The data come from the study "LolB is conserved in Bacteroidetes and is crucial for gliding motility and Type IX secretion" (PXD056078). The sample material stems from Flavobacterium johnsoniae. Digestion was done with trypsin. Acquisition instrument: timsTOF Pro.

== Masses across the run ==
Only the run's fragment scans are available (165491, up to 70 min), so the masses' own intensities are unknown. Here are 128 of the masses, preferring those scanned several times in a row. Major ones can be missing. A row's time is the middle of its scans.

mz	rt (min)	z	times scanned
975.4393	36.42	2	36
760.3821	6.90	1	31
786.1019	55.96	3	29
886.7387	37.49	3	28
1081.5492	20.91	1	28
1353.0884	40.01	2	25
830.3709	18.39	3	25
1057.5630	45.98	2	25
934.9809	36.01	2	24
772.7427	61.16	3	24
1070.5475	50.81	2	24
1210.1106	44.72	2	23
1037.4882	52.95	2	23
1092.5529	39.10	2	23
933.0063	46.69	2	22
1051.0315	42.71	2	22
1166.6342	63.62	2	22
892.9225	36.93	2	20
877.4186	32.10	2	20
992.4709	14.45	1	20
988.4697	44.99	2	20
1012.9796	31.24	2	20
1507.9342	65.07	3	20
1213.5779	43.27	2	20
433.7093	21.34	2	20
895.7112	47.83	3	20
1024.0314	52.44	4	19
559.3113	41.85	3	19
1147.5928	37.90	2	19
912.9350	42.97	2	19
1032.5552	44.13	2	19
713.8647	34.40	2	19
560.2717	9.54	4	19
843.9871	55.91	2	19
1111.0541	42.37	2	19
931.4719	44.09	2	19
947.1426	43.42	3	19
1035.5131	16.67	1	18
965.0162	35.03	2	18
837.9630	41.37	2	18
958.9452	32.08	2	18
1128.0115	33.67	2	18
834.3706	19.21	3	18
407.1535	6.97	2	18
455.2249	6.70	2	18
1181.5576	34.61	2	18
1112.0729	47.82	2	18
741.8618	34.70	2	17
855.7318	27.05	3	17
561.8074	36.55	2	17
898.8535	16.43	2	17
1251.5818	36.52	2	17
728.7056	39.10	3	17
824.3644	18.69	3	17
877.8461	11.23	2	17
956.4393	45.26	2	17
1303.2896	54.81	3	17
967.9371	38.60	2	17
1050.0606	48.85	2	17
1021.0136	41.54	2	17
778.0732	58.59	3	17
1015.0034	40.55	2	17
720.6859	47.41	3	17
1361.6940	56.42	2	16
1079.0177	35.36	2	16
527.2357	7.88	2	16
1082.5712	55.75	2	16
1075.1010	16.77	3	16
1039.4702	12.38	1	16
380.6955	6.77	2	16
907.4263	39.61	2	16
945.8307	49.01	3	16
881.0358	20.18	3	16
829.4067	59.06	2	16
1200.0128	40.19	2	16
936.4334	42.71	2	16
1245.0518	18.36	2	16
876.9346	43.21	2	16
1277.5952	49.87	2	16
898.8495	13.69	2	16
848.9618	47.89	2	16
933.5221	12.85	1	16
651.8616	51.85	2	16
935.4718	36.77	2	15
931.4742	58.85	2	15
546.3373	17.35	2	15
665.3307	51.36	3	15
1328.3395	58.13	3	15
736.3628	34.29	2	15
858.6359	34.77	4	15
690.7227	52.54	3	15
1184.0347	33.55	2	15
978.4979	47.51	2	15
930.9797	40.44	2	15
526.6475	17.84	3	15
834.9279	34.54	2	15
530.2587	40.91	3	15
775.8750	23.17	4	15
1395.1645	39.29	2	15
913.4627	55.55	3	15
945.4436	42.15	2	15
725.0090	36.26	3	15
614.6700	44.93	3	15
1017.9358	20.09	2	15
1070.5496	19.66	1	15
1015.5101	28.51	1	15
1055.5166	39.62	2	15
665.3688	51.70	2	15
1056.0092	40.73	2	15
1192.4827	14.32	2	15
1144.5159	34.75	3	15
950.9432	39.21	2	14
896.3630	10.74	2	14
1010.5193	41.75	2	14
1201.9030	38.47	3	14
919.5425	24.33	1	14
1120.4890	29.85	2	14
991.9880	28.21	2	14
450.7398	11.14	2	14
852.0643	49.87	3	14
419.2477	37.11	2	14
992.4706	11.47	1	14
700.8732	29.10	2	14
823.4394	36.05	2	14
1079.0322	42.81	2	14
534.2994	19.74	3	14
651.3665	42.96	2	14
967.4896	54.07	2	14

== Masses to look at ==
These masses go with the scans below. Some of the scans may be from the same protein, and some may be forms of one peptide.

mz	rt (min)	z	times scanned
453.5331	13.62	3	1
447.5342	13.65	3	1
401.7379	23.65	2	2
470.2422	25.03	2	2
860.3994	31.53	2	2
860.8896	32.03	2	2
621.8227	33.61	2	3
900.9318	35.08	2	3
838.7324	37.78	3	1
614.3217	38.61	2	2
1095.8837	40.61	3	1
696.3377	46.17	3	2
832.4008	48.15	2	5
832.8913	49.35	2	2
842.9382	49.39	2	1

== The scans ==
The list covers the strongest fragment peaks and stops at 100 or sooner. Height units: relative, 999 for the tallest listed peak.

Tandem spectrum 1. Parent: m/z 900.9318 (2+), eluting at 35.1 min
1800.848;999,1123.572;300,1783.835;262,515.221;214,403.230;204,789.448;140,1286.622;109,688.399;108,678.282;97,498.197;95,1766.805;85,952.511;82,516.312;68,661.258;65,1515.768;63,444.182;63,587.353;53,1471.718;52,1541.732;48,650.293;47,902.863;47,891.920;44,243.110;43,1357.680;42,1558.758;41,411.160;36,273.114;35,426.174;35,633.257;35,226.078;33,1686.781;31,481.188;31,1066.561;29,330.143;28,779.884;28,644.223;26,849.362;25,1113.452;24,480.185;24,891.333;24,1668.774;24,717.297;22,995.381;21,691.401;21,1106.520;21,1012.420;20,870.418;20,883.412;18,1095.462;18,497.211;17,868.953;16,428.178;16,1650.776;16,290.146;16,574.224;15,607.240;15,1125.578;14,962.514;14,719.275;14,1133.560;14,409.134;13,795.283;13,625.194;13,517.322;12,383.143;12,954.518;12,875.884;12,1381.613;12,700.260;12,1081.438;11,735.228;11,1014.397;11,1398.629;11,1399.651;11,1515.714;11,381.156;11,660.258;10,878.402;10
Peak assignments: 290.146 y2 +DR, 403.230 y3 +L, 516.312 y4 +I, 587.353 y5 +A, 688.399 y6 +T, 789.448 y7 +T, 952.511 y8 +Y, 1066.561 y9 +N, 1123.572 y10 +G, 1286.622 y11 +Y, 1357.680 y12 +A, 1471.718 y13 +N, 1558.758 y14 +S, 779.884 y14^2+, 1686.781 y15 +Q, 243.110 b2 +NQ, 330.143 b3 +S, 444.182 b4 +N, 515.221 b5 +A, 678.282 b6 +Y, 849.362 b8 +GN, 1012.420 b9 +Y, 1113.452 b10 +T, 1398.629 b13 +TAI, 273.114 y2-17, 1541.732 y14-17, 1668.774 y15-18, 226.078 b2-17, 426.174 b4-18, 497.211 b5-18, 498.197 b5-17, 661.258 b6-17, 717.297 b7-18, 995.381 b9-17, 1095.462 b10-18, 1381.613 b13-17, 650.293 a6, 891.920 precursor-18^2+, 1800.848 precursor
First choice: NQSNAYGNYTTAILDR - 99%

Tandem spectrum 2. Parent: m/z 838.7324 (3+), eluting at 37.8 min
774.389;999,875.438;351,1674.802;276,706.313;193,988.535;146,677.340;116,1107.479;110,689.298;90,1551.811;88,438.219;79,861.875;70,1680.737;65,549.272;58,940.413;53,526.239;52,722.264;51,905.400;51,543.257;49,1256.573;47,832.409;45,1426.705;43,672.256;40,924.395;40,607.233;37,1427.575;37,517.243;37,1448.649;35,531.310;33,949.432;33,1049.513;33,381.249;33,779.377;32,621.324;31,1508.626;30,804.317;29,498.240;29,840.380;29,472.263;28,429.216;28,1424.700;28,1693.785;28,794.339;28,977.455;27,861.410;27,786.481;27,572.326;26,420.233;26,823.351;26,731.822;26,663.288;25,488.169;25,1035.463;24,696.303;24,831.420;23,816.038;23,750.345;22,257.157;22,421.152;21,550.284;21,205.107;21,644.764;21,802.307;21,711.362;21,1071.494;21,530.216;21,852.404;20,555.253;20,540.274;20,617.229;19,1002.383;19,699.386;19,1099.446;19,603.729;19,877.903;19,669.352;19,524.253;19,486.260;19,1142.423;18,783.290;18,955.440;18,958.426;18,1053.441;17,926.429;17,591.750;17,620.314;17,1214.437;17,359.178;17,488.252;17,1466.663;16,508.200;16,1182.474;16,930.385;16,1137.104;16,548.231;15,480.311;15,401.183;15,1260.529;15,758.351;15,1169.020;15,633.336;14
Peak assignments: 549.272 y4, 620.314 y5 +A, 677.340 y6 +G, 774.389 y7 +P, 875.438 y8 +T, 438.219 y8^2+, 988.535 y9 +L, 861.410 y16^2+, 429.216 b4, 543.257 b5 +N, 706.313 b6 +Y, 940.413 b8 +SF, 1427.575 b13, 486.260 y9-17^2+, 750.345 y14-18^2+, 779.377 y15-17^2+, 852.404 y16-18^2+, 977.455 y18-18^2+, 689.298 b6-17, 1508.626 b14-18
First choice: VNNTNYSFGDEEGVLTPGAYPNR - 90%

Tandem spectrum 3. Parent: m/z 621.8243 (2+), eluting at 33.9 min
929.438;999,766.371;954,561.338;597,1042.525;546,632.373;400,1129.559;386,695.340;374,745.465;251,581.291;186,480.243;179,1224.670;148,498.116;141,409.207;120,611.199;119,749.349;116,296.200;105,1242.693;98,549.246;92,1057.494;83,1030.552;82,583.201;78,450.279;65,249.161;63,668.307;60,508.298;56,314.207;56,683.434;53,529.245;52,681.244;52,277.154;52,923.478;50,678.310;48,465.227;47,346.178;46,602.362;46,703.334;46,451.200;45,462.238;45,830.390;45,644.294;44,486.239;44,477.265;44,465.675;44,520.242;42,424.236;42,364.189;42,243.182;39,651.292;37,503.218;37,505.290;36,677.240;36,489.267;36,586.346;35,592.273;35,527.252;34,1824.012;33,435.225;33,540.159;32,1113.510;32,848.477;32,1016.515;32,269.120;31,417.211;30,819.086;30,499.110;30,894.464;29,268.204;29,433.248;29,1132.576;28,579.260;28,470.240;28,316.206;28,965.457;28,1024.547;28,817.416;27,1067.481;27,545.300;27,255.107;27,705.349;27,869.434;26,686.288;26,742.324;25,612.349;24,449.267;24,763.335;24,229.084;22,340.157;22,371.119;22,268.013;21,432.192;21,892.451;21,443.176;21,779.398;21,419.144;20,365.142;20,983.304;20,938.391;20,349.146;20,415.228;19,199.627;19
Peak assignments: 409.207 y3 +FDK, 480.243 y4 +A, 581.291 y5 +T, 695.340 y6 +N, 766.371 y7 +A, 929.438 y8 +Y, 465.227 y8^2+, 1042.525 y9 +I, 1129.559 y10 +S, 314.207 b3 +LSI, 477.265 b4 +Y, 462.238 y4-18, 678.310 y6-17, 749.349 y7-17, 296.200 b3-18, 817.416 b8-17, 249.161 int(IY-28), 277.154 int(IY), 346.178 int(SIY-18), 364.189 int(SIY), 435.225 int(SIYA)
First choice: LSIYANTAFDK - 99%

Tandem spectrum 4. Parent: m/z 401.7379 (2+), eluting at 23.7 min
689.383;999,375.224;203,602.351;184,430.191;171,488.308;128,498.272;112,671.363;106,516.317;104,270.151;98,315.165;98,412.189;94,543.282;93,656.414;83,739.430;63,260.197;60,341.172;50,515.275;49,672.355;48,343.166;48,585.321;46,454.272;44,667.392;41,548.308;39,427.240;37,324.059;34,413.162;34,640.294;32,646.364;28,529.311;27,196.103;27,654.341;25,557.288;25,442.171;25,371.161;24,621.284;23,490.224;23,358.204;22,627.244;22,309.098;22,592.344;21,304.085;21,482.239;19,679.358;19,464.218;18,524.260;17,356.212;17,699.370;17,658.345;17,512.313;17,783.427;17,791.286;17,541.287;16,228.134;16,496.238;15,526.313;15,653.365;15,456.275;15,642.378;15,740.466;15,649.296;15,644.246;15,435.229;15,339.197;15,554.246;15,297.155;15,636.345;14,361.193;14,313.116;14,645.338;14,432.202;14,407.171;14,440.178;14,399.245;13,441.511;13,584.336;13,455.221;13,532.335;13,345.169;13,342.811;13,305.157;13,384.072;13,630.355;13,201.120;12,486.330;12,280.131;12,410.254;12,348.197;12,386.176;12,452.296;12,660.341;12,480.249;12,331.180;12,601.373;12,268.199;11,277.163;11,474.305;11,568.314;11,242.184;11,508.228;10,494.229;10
Peak assignments: 260.197 y2 +LK, 375.224 y3 +D, 488.308 y4 +L, 602.351 y5 +N, 689.383 y6 +S, 315.165 b3 +LSN, 543.282 b5 +LD, 242.184 y2-18, 584.336 y5-18, 585.321 y5-17, 672.355 y6-17, 297.155 b3-18, 228.134 int(NL), 430.191 int(SNLD)
First choice: LSNLDLK - 85%

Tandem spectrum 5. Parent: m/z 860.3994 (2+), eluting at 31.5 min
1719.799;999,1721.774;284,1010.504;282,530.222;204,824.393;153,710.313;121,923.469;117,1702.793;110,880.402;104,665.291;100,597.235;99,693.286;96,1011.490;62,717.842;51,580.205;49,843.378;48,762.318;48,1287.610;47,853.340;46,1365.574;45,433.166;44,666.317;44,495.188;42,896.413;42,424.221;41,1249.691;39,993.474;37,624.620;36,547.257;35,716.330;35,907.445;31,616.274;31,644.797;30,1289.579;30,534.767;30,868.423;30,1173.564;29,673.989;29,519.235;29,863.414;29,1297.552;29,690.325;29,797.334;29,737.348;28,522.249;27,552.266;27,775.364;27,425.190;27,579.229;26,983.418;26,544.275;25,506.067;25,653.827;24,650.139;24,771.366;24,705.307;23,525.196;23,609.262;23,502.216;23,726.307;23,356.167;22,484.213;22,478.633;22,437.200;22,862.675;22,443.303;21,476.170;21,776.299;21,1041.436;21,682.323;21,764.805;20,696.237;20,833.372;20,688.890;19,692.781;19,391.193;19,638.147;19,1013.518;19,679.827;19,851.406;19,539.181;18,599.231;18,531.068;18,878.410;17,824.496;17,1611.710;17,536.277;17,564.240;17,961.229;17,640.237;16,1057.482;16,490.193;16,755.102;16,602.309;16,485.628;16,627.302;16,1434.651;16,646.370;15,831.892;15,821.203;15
Peak assignments: 424.221 y3 +YNK, 666.317 y6 +NGA, 737.348 y7 +A, 824.393 y8 +S, 923.469 y9 +V, 1010.504 y10 +S, 1173.564 y11 +Y, 1287.610 y12 +N, 1434.651 y13 +F, 717.842 y13^2+, 775.364 y14^2+ +D, 547.257 b5, 710.313 b6 +Y, 797.334 b7 +S, 896.413 b8 +V, 993.474 y10-17, 530.222 b5-17, 693.286 b6-17, 878.410 b8-18, 682.323 a6, 868.423 a8, 851.406 precursor-18^2+, 1719.799 precursor
First choice: IGDFNYSVSANGAYNK - 99%

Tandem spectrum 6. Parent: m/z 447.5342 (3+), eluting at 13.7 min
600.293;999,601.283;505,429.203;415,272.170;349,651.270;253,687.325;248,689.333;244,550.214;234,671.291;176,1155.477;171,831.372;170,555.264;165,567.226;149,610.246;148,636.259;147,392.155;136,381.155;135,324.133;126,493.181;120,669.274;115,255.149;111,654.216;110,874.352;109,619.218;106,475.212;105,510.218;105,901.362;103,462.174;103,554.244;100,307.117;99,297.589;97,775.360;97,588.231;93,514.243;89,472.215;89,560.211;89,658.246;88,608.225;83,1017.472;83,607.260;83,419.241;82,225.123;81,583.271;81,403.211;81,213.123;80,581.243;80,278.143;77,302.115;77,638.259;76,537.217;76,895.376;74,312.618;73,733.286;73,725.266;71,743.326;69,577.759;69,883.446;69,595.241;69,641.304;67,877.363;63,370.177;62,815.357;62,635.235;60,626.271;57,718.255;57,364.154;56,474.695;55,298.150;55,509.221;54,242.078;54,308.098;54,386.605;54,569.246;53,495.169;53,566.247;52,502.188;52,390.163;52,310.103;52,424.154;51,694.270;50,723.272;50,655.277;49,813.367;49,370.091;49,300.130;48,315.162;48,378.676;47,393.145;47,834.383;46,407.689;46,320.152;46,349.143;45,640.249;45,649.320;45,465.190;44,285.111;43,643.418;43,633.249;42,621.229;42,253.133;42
Peak assignments: 272.170 y2 +PR, 403.211 y3 +M, 600.293 y5 +NT(-h2o), 687.325 y6 +S, 831.372 y8 +GS, 509.221 y10^2+ +GE, 577.759 y11^2+ +H, 510.218 b4, 567.226 b5 +G, 255.149 y2-17, 583.271 y5-17, 378.676 y7-18^2+, 813.367 y8-18, 569.246 y11-17^2+, 636.259 b6-18, 723.272 b7-18
First choice: WHGEGSSNT(-h2o)MPR - 85%

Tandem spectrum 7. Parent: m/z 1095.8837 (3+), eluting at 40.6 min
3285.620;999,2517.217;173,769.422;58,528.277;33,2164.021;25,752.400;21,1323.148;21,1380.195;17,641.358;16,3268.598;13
Peak assignments: 2164.021 y20, 2517.217 y24, 1323.148 y25^2+ +Q, 528.277 b6, 641.358 b7 +L, 769.422 b8 +Q, 752.400 b8-17, 3285.620 precursor
First choice: SANGVVLQPNAAPGDIIYVNTNGDDKIDATDK - 60%

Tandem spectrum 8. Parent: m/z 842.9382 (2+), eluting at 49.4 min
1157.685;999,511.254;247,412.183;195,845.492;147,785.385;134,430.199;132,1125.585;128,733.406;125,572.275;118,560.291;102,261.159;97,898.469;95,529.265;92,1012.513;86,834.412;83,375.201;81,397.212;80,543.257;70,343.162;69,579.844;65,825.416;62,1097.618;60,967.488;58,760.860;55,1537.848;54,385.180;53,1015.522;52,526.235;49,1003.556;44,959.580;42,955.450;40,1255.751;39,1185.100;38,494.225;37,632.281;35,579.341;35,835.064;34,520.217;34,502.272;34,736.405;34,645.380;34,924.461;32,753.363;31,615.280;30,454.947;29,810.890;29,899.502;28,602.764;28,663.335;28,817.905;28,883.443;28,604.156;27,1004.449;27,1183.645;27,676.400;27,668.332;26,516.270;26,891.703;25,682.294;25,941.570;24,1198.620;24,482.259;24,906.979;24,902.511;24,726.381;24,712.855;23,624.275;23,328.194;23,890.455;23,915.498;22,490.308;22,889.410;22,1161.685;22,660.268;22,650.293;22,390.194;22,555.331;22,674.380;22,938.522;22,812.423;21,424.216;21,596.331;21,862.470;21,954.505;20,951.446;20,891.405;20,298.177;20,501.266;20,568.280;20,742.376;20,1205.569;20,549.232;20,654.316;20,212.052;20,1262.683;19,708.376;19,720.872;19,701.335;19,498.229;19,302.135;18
Peak assignments: 572.275 y4, 785.385 y6 +NV, 898.469 y7 +L, 1012.513 y8 +N, 1125.585 y9 +L, 712.855 y12^2+ +NNA, 261.159 b2 +FL, 375.201 b3 +N, 560.291 b5 +NA, 654.316 y5-17, 543.257 b5-17, 834.412 precursor-17^2+
First choice: FLNNALNLNVDFYK - 99%
Probable co-eluting peptide: DLNSVPTLLGTTDVIK, charge 2, m/z 843.47; its peaks: 343.162 b3, 529.265 b5, 733.406 y7, 959.580 y9, 1157.685 y11

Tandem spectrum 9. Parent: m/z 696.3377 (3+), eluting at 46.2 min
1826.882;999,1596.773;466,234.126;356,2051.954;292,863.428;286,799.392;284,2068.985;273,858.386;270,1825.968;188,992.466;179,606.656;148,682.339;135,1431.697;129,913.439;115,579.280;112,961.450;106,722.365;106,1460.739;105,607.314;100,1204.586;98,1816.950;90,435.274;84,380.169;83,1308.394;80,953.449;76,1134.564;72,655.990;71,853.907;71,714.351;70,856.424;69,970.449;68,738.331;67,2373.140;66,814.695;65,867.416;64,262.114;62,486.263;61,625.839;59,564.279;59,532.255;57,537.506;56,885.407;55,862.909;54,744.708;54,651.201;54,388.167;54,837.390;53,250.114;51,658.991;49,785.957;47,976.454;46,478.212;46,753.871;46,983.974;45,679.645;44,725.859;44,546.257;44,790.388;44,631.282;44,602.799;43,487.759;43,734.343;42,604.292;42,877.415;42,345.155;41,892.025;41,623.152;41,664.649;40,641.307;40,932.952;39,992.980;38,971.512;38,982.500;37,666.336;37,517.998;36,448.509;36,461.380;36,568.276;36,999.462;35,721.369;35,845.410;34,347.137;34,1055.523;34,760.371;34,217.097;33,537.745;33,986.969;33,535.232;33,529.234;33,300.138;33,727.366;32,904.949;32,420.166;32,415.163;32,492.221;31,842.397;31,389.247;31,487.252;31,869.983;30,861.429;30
Peak assignments: 435.274 y3 +FLR, 607.314 y5 +GD, 721.369 y6 +N, 971.512 y8 +IH, 486.263 y8^2+, 1134.564 y9 +Y, 1596.773 y13, 862.909 y14^2+ +Q, 913.439 y15^2+ +T, 986.969 y16^2+ +F, 262.114 b2 +NF, 953.449 b8, 1431.697 y12-18, 790.388 y13-17^2+, 853.907 y14-18^2+, 904.949 y15-17^2+, 345.155 b3-18, 234.126 a2
First choice: NFTQFSDLYIHNGDFLR - 99%

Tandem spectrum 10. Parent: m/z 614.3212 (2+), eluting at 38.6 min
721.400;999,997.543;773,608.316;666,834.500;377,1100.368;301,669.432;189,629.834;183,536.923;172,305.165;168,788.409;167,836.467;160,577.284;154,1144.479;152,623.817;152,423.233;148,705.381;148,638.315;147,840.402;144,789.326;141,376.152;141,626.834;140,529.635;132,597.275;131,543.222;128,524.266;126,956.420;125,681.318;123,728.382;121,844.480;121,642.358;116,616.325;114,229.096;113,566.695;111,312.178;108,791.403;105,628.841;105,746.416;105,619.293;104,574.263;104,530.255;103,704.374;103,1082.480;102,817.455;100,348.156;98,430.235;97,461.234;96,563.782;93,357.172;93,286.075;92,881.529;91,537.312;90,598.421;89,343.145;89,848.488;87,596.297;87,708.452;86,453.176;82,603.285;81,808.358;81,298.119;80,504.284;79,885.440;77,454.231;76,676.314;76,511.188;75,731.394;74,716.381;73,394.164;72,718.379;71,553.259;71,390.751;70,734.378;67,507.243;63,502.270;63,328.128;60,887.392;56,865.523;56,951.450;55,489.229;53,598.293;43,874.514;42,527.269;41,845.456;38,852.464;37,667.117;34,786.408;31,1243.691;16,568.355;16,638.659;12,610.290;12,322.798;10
Peak assignments: 423.233 y3 +TFR, 608.316 y5 +NA, 721.400 y6 +L, 997.543 y8 +YL, 394.164 b3 +ETY, 507.243 b4 +L, 734.378 b6 +LN, 305.165 y2-17, 704.374 y6-17, 817.455 y7-17, 376.152 b3-18, 489.229 b4-18, 504.284 int(YLLN)
First choice: ETYLLNATFR - 99%

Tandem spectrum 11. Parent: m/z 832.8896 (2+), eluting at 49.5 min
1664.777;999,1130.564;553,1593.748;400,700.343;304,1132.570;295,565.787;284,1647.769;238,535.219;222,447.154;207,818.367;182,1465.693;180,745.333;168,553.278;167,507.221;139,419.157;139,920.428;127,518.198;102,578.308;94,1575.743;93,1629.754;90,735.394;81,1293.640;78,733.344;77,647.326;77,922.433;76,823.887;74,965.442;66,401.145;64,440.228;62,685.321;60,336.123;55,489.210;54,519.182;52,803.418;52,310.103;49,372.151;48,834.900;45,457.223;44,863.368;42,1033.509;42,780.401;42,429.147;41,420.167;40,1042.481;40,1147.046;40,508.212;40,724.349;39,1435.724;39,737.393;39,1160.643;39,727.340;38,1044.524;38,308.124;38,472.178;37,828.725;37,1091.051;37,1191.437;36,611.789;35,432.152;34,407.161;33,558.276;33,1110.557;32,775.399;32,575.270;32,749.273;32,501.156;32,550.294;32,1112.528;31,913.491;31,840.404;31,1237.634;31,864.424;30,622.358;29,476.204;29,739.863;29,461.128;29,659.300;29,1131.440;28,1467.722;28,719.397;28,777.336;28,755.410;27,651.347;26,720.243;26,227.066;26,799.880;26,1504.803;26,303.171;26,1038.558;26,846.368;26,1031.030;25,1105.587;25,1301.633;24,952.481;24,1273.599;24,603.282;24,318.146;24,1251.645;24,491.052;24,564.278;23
Peak assignments: 553.278 y4, 700.343 y5 +F, 920.428 y7 +GY, 1033.509 y8 +L, 1130.564 y9 +P, 565.787 y9^2+, 1293.640 y10 +Y, 647.326 y10^2+, 1465.693 y12 +N(deam)G, 733.344 y12^2+, 1593.748 y13 +Q, 372.151 b4, 535.219 b5 +Y, 965.442 b9, 846.368 y6-17, 518.198 b5-17, 727.340 b7-18, 507.221 a5, 823.887 precursor-18^2+, 1664.777 precursor, 318.146 int(GYP)
First choice: AQN(deam)GYPLGYFWGYK - 95%

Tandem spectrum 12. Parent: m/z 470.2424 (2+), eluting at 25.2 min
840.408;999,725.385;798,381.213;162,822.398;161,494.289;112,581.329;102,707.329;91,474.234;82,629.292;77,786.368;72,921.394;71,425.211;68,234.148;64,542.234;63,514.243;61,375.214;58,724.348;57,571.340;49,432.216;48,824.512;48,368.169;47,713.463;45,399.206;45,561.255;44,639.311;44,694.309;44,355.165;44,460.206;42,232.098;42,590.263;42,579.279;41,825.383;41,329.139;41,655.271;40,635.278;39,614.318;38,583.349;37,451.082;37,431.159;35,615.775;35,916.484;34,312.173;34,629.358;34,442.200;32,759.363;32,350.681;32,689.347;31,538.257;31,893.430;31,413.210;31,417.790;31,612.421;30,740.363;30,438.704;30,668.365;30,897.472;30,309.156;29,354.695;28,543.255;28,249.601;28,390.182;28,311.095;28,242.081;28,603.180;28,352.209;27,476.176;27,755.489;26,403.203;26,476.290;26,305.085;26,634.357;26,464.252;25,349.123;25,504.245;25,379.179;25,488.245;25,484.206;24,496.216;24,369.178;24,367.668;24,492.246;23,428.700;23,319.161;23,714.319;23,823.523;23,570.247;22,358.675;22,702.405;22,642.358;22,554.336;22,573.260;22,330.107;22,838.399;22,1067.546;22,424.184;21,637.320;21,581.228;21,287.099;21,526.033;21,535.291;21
Peak assignments: 234.148 y2 +SK, 381.213 y3 +F, 494.289 y4 +I, 581.329 y5 +S, 668.365 y6 +S, 725.385 y7 +G, 840.408 y8 +D, 476.290 y4-18, 822.398 y8-18
First choice: VDGSSIFSK - 99%

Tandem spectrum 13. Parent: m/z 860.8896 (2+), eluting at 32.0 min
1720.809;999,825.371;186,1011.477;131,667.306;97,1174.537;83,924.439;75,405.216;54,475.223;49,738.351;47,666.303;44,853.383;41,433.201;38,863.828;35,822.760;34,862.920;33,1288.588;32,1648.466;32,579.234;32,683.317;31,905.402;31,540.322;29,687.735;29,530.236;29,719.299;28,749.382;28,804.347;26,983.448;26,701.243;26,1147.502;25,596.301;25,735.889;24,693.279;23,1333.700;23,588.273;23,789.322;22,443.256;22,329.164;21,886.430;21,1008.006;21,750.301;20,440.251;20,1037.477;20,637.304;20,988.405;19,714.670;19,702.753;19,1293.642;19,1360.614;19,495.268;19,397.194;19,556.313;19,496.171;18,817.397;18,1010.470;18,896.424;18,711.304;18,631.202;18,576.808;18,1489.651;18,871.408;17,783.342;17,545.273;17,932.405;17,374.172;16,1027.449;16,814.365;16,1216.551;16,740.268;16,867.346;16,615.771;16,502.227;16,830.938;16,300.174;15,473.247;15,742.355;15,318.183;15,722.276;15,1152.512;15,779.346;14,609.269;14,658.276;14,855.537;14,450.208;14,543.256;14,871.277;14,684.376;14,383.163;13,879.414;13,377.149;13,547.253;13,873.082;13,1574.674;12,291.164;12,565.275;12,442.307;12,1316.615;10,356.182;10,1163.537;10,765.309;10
Compared with scan 5, the neutral mass is about 0.98 Da heavier. Shared peaks include that scan's b5 and b8. Moved by the same mass: that scan's y6 to 667.306, y8 to 825.371, y9 to 924.439, y10 to 1011.477, y11 to 1174.537.
Peak assignments: 667.306 y6, 738.351 y7 +A, 825.371 y8 +S, 924.439 y9 +V, 1011.477 y10 +S, 1174.537 y11 +Y, 1288.588 y12 +N, 804.347 y15^2+ +GDF, 433.201 b4, 547.253 b5 +N, 896.424 b8 +YSV, 983.448 b9 +S, 1574.674 b15, 693.279 b6-17, 779.346 b7-18, 1037.477 b10-17, 405.216 a4, 377.149 int(DFN)
First choice: IGDFNYSVSAN(deam)GAYNK - 70%; alternatively IGDFNYSVSANGAYN(deam)K - 25%

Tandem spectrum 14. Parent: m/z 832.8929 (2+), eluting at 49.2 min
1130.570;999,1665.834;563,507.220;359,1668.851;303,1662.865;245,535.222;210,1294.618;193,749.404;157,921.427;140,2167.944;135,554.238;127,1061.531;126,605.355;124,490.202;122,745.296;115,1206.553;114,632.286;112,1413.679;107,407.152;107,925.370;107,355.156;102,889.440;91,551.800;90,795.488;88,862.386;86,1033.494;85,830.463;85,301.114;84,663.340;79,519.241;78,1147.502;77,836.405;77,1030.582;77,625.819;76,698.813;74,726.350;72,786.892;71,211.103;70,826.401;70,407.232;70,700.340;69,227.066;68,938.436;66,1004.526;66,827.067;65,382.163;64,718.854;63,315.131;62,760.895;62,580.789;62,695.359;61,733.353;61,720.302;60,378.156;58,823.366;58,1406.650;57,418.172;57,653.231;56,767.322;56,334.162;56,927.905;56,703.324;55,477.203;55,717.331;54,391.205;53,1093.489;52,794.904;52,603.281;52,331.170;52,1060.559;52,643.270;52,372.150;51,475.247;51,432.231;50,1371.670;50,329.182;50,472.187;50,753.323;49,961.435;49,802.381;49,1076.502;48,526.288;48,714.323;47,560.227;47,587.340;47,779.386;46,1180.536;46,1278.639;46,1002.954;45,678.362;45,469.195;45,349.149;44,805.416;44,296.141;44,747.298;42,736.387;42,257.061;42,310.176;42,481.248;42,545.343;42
The same precursor as scan 11 and at about the same time. The peaks in common include that scan's b4, b5, y5, y8, y9 and y12^2+.
Peak assignments: 310.176 y2 +YK, 700.340 y5 +FWG, 1033.494 y8 +LGY, 1130.570 y9 +P, 733.353 y12^2+ +N(deam)GY, 315.131 b3 +AQN(deam), 372.150 b4 +G, 535.222 b5 +Y, 802.381 b8 +PLG, 507.220 a5
First choice: AQN(deam)GYPLGYFWGYK - 75%; alternatively AQ(deam)NGYPLGYFWGYK - 20%

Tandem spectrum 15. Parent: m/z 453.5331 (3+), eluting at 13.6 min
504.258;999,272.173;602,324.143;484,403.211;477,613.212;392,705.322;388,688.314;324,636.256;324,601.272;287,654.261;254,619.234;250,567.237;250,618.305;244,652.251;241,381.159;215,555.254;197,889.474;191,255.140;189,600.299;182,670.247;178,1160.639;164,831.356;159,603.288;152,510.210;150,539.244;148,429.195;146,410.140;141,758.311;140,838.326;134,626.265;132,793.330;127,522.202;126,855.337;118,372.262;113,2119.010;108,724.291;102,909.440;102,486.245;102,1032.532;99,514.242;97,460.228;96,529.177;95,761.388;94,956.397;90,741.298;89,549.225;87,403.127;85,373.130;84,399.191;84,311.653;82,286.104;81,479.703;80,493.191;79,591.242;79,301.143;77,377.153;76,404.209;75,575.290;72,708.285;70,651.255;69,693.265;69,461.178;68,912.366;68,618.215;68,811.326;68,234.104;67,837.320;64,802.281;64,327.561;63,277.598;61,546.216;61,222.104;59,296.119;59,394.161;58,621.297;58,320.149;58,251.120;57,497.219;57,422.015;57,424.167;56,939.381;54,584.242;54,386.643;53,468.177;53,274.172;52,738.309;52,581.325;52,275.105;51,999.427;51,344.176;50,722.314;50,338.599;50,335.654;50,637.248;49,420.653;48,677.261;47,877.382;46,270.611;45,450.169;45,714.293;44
Against scan 6, this peptide measures about 18.00 Da heavier. The peaks in common include that scan's b4, b5, y2 and y3. Moved by the same mass: that scan's y5 to 618.305, y6 to 705.322.
Peak assignments: 272.173 y2 +PR, 403.211 y3 +M, 504.258 y4 +T, 618.305 y5 +N, 705.322 y6 +S, 324.143 b2 +WH, 510.210 b4 +GE, 567.237 b5 +G, 654.261 b6 +S, 741.298 b7 +S, 855.337 b8 +N, 956.397 b9 +T, 486.245 y4-18, 600.299 y5-18, 601.272 y5-17, 301.143 y5-17^2+, 688.314 y6-17, 549.225 b5-18, 636.256 b6-18, 837.320 b8-18, 838.326 b8-17, 626.265 a6
First choice: WHGEGSSNTMPR - 98%

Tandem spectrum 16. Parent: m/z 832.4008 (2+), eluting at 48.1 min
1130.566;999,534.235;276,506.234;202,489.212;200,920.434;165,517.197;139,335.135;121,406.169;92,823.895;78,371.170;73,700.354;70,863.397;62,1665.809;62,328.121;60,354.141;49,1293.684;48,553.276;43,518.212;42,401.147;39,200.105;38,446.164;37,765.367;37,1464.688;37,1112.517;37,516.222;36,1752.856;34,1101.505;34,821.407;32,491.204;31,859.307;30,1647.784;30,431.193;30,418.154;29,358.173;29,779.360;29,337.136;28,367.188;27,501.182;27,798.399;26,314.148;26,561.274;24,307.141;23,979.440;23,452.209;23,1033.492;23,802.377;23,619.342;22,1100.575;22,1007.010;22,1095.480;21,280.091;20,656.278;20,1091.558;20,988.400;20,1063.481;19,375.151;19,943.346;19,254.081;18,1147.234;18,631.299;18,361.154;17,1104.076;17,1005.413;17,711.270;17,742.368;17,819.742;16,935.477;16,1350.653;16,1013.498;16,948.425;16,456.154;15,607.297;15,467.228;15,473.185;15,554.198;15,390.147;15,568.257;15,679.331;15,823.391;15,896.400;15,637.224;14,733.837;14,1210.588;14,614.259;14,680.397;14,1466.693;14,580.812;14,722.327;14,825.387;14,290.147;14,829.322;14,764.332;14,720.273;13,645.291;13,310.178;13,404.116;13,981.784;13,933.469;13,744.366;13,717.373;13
Compared with scan 11, the neutral mass is about 0.98 Da lighter. The peaks in common include that scan's y4, y5, y7 and y9. Moved by the same mass: scan 11's b4 to 371.170, b5 to 534.235, y12 to 1464.688.
Peak assignments: 310.178 y2 +YK, 553.276 y4 +WG, 700.354 y5 +F, 863.397 y6 +Y, 920.434 y7 +G, 1130.566 y9 +PL, 1350.653 y11 +GY, 1464.688 y12 +N, 200.105 b2 +AQ, 314.148 b3 +N, 371.170 b4 +G, 534.235 b5 +Y, 744.366 b7 +PL, 452.209 y7-17^2+, 354.141 b4-17, 516.222 b5-18, 517.197 b5-17, 614.259 b6-17, 506.234 a5, 823.391 precursor-18^2+, 823.895 precursor-17^2+, 335.135 int(NGY)
First choice: AQNGYPLGYFWGYK - 99%

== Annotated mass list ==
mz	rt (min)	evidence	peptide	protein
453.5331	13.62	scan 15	WHGEGSSNTMPR	SusC-like TonB-dependent receptor (A5FLW0)
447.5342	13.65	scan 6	WHGEGSSNT(-h2o)MPR	SusC-like TonB-dependent receptor (A5FLW0)
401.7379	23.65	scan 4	LSNLDLK	SusC-like TonB-dependent receptor (A5FLW0)
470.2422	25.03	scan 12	VDGSSIFSK	SusC-like TonB-dependent receptor (A5FLW0)
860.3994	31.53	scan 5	IGDFNYSVSANGAYNK	SusC-like TonB-dependent receptor (A5FLW0)
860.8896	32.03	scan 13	IGDFNYSVSAN(deam)GAYNK (site uncertain)	SusC-like TonB-dependent receptor (A5FLW0)
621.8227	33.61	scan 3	LSIYANTAFDK	SusC-like TonB-dependent receptor (A5FLW0)
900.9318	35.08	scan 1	NQSNAYGNYTTAILDR	SusC-like TonB-dependent receptor (A5FLW0)
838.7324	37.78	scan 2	VNNTNYSFGDEEGVLTPGAYPNR	SusC-like TonB-dependent receptor (A5FLW0)
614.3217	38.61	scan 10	ETYLLNATFR	SusC-like TonB-dependent receptor (A5FLW0)
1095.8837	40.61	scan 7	SANGVVLQPNAAPGDIIYVNTNGDDKIDATDK (uncertain)	SusC-like TonB-dependent receptor (A5FLW0), if the peptide is right
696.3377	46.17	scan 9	NFTQFSDLYIHNGDFLR	SusC-like TonB-dependent receptor (A5FLW0)
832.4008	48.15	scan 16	AQNGYPLGYFWGYK	SusC-like TonB-dependent receptor (A5FLW0)
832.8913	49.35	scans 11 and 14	AQN(deam)GYPLGYFWGYK	SusC-like TonB-dependent receptor (A5FLW0)
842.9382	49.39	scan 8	FLNNALNLNVDFYK	SusC-like TonB-dependent receptor (A5FLW0)

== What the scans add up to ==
- Scans 1, 2, 3, 4, 5, 6, 8, 9, 10, 11, 12, 13, 14, 15 and 16: 11 peptides of SusC-like TonB-dependent receptor (Fjoh_0782, A5FLW0). These scans cover residues 484-494, 591-609, 665-694, 709-722, 765-780, 810-823, 913-940 and 947-963 of its 1043 residues. Scan 7 may belong here too.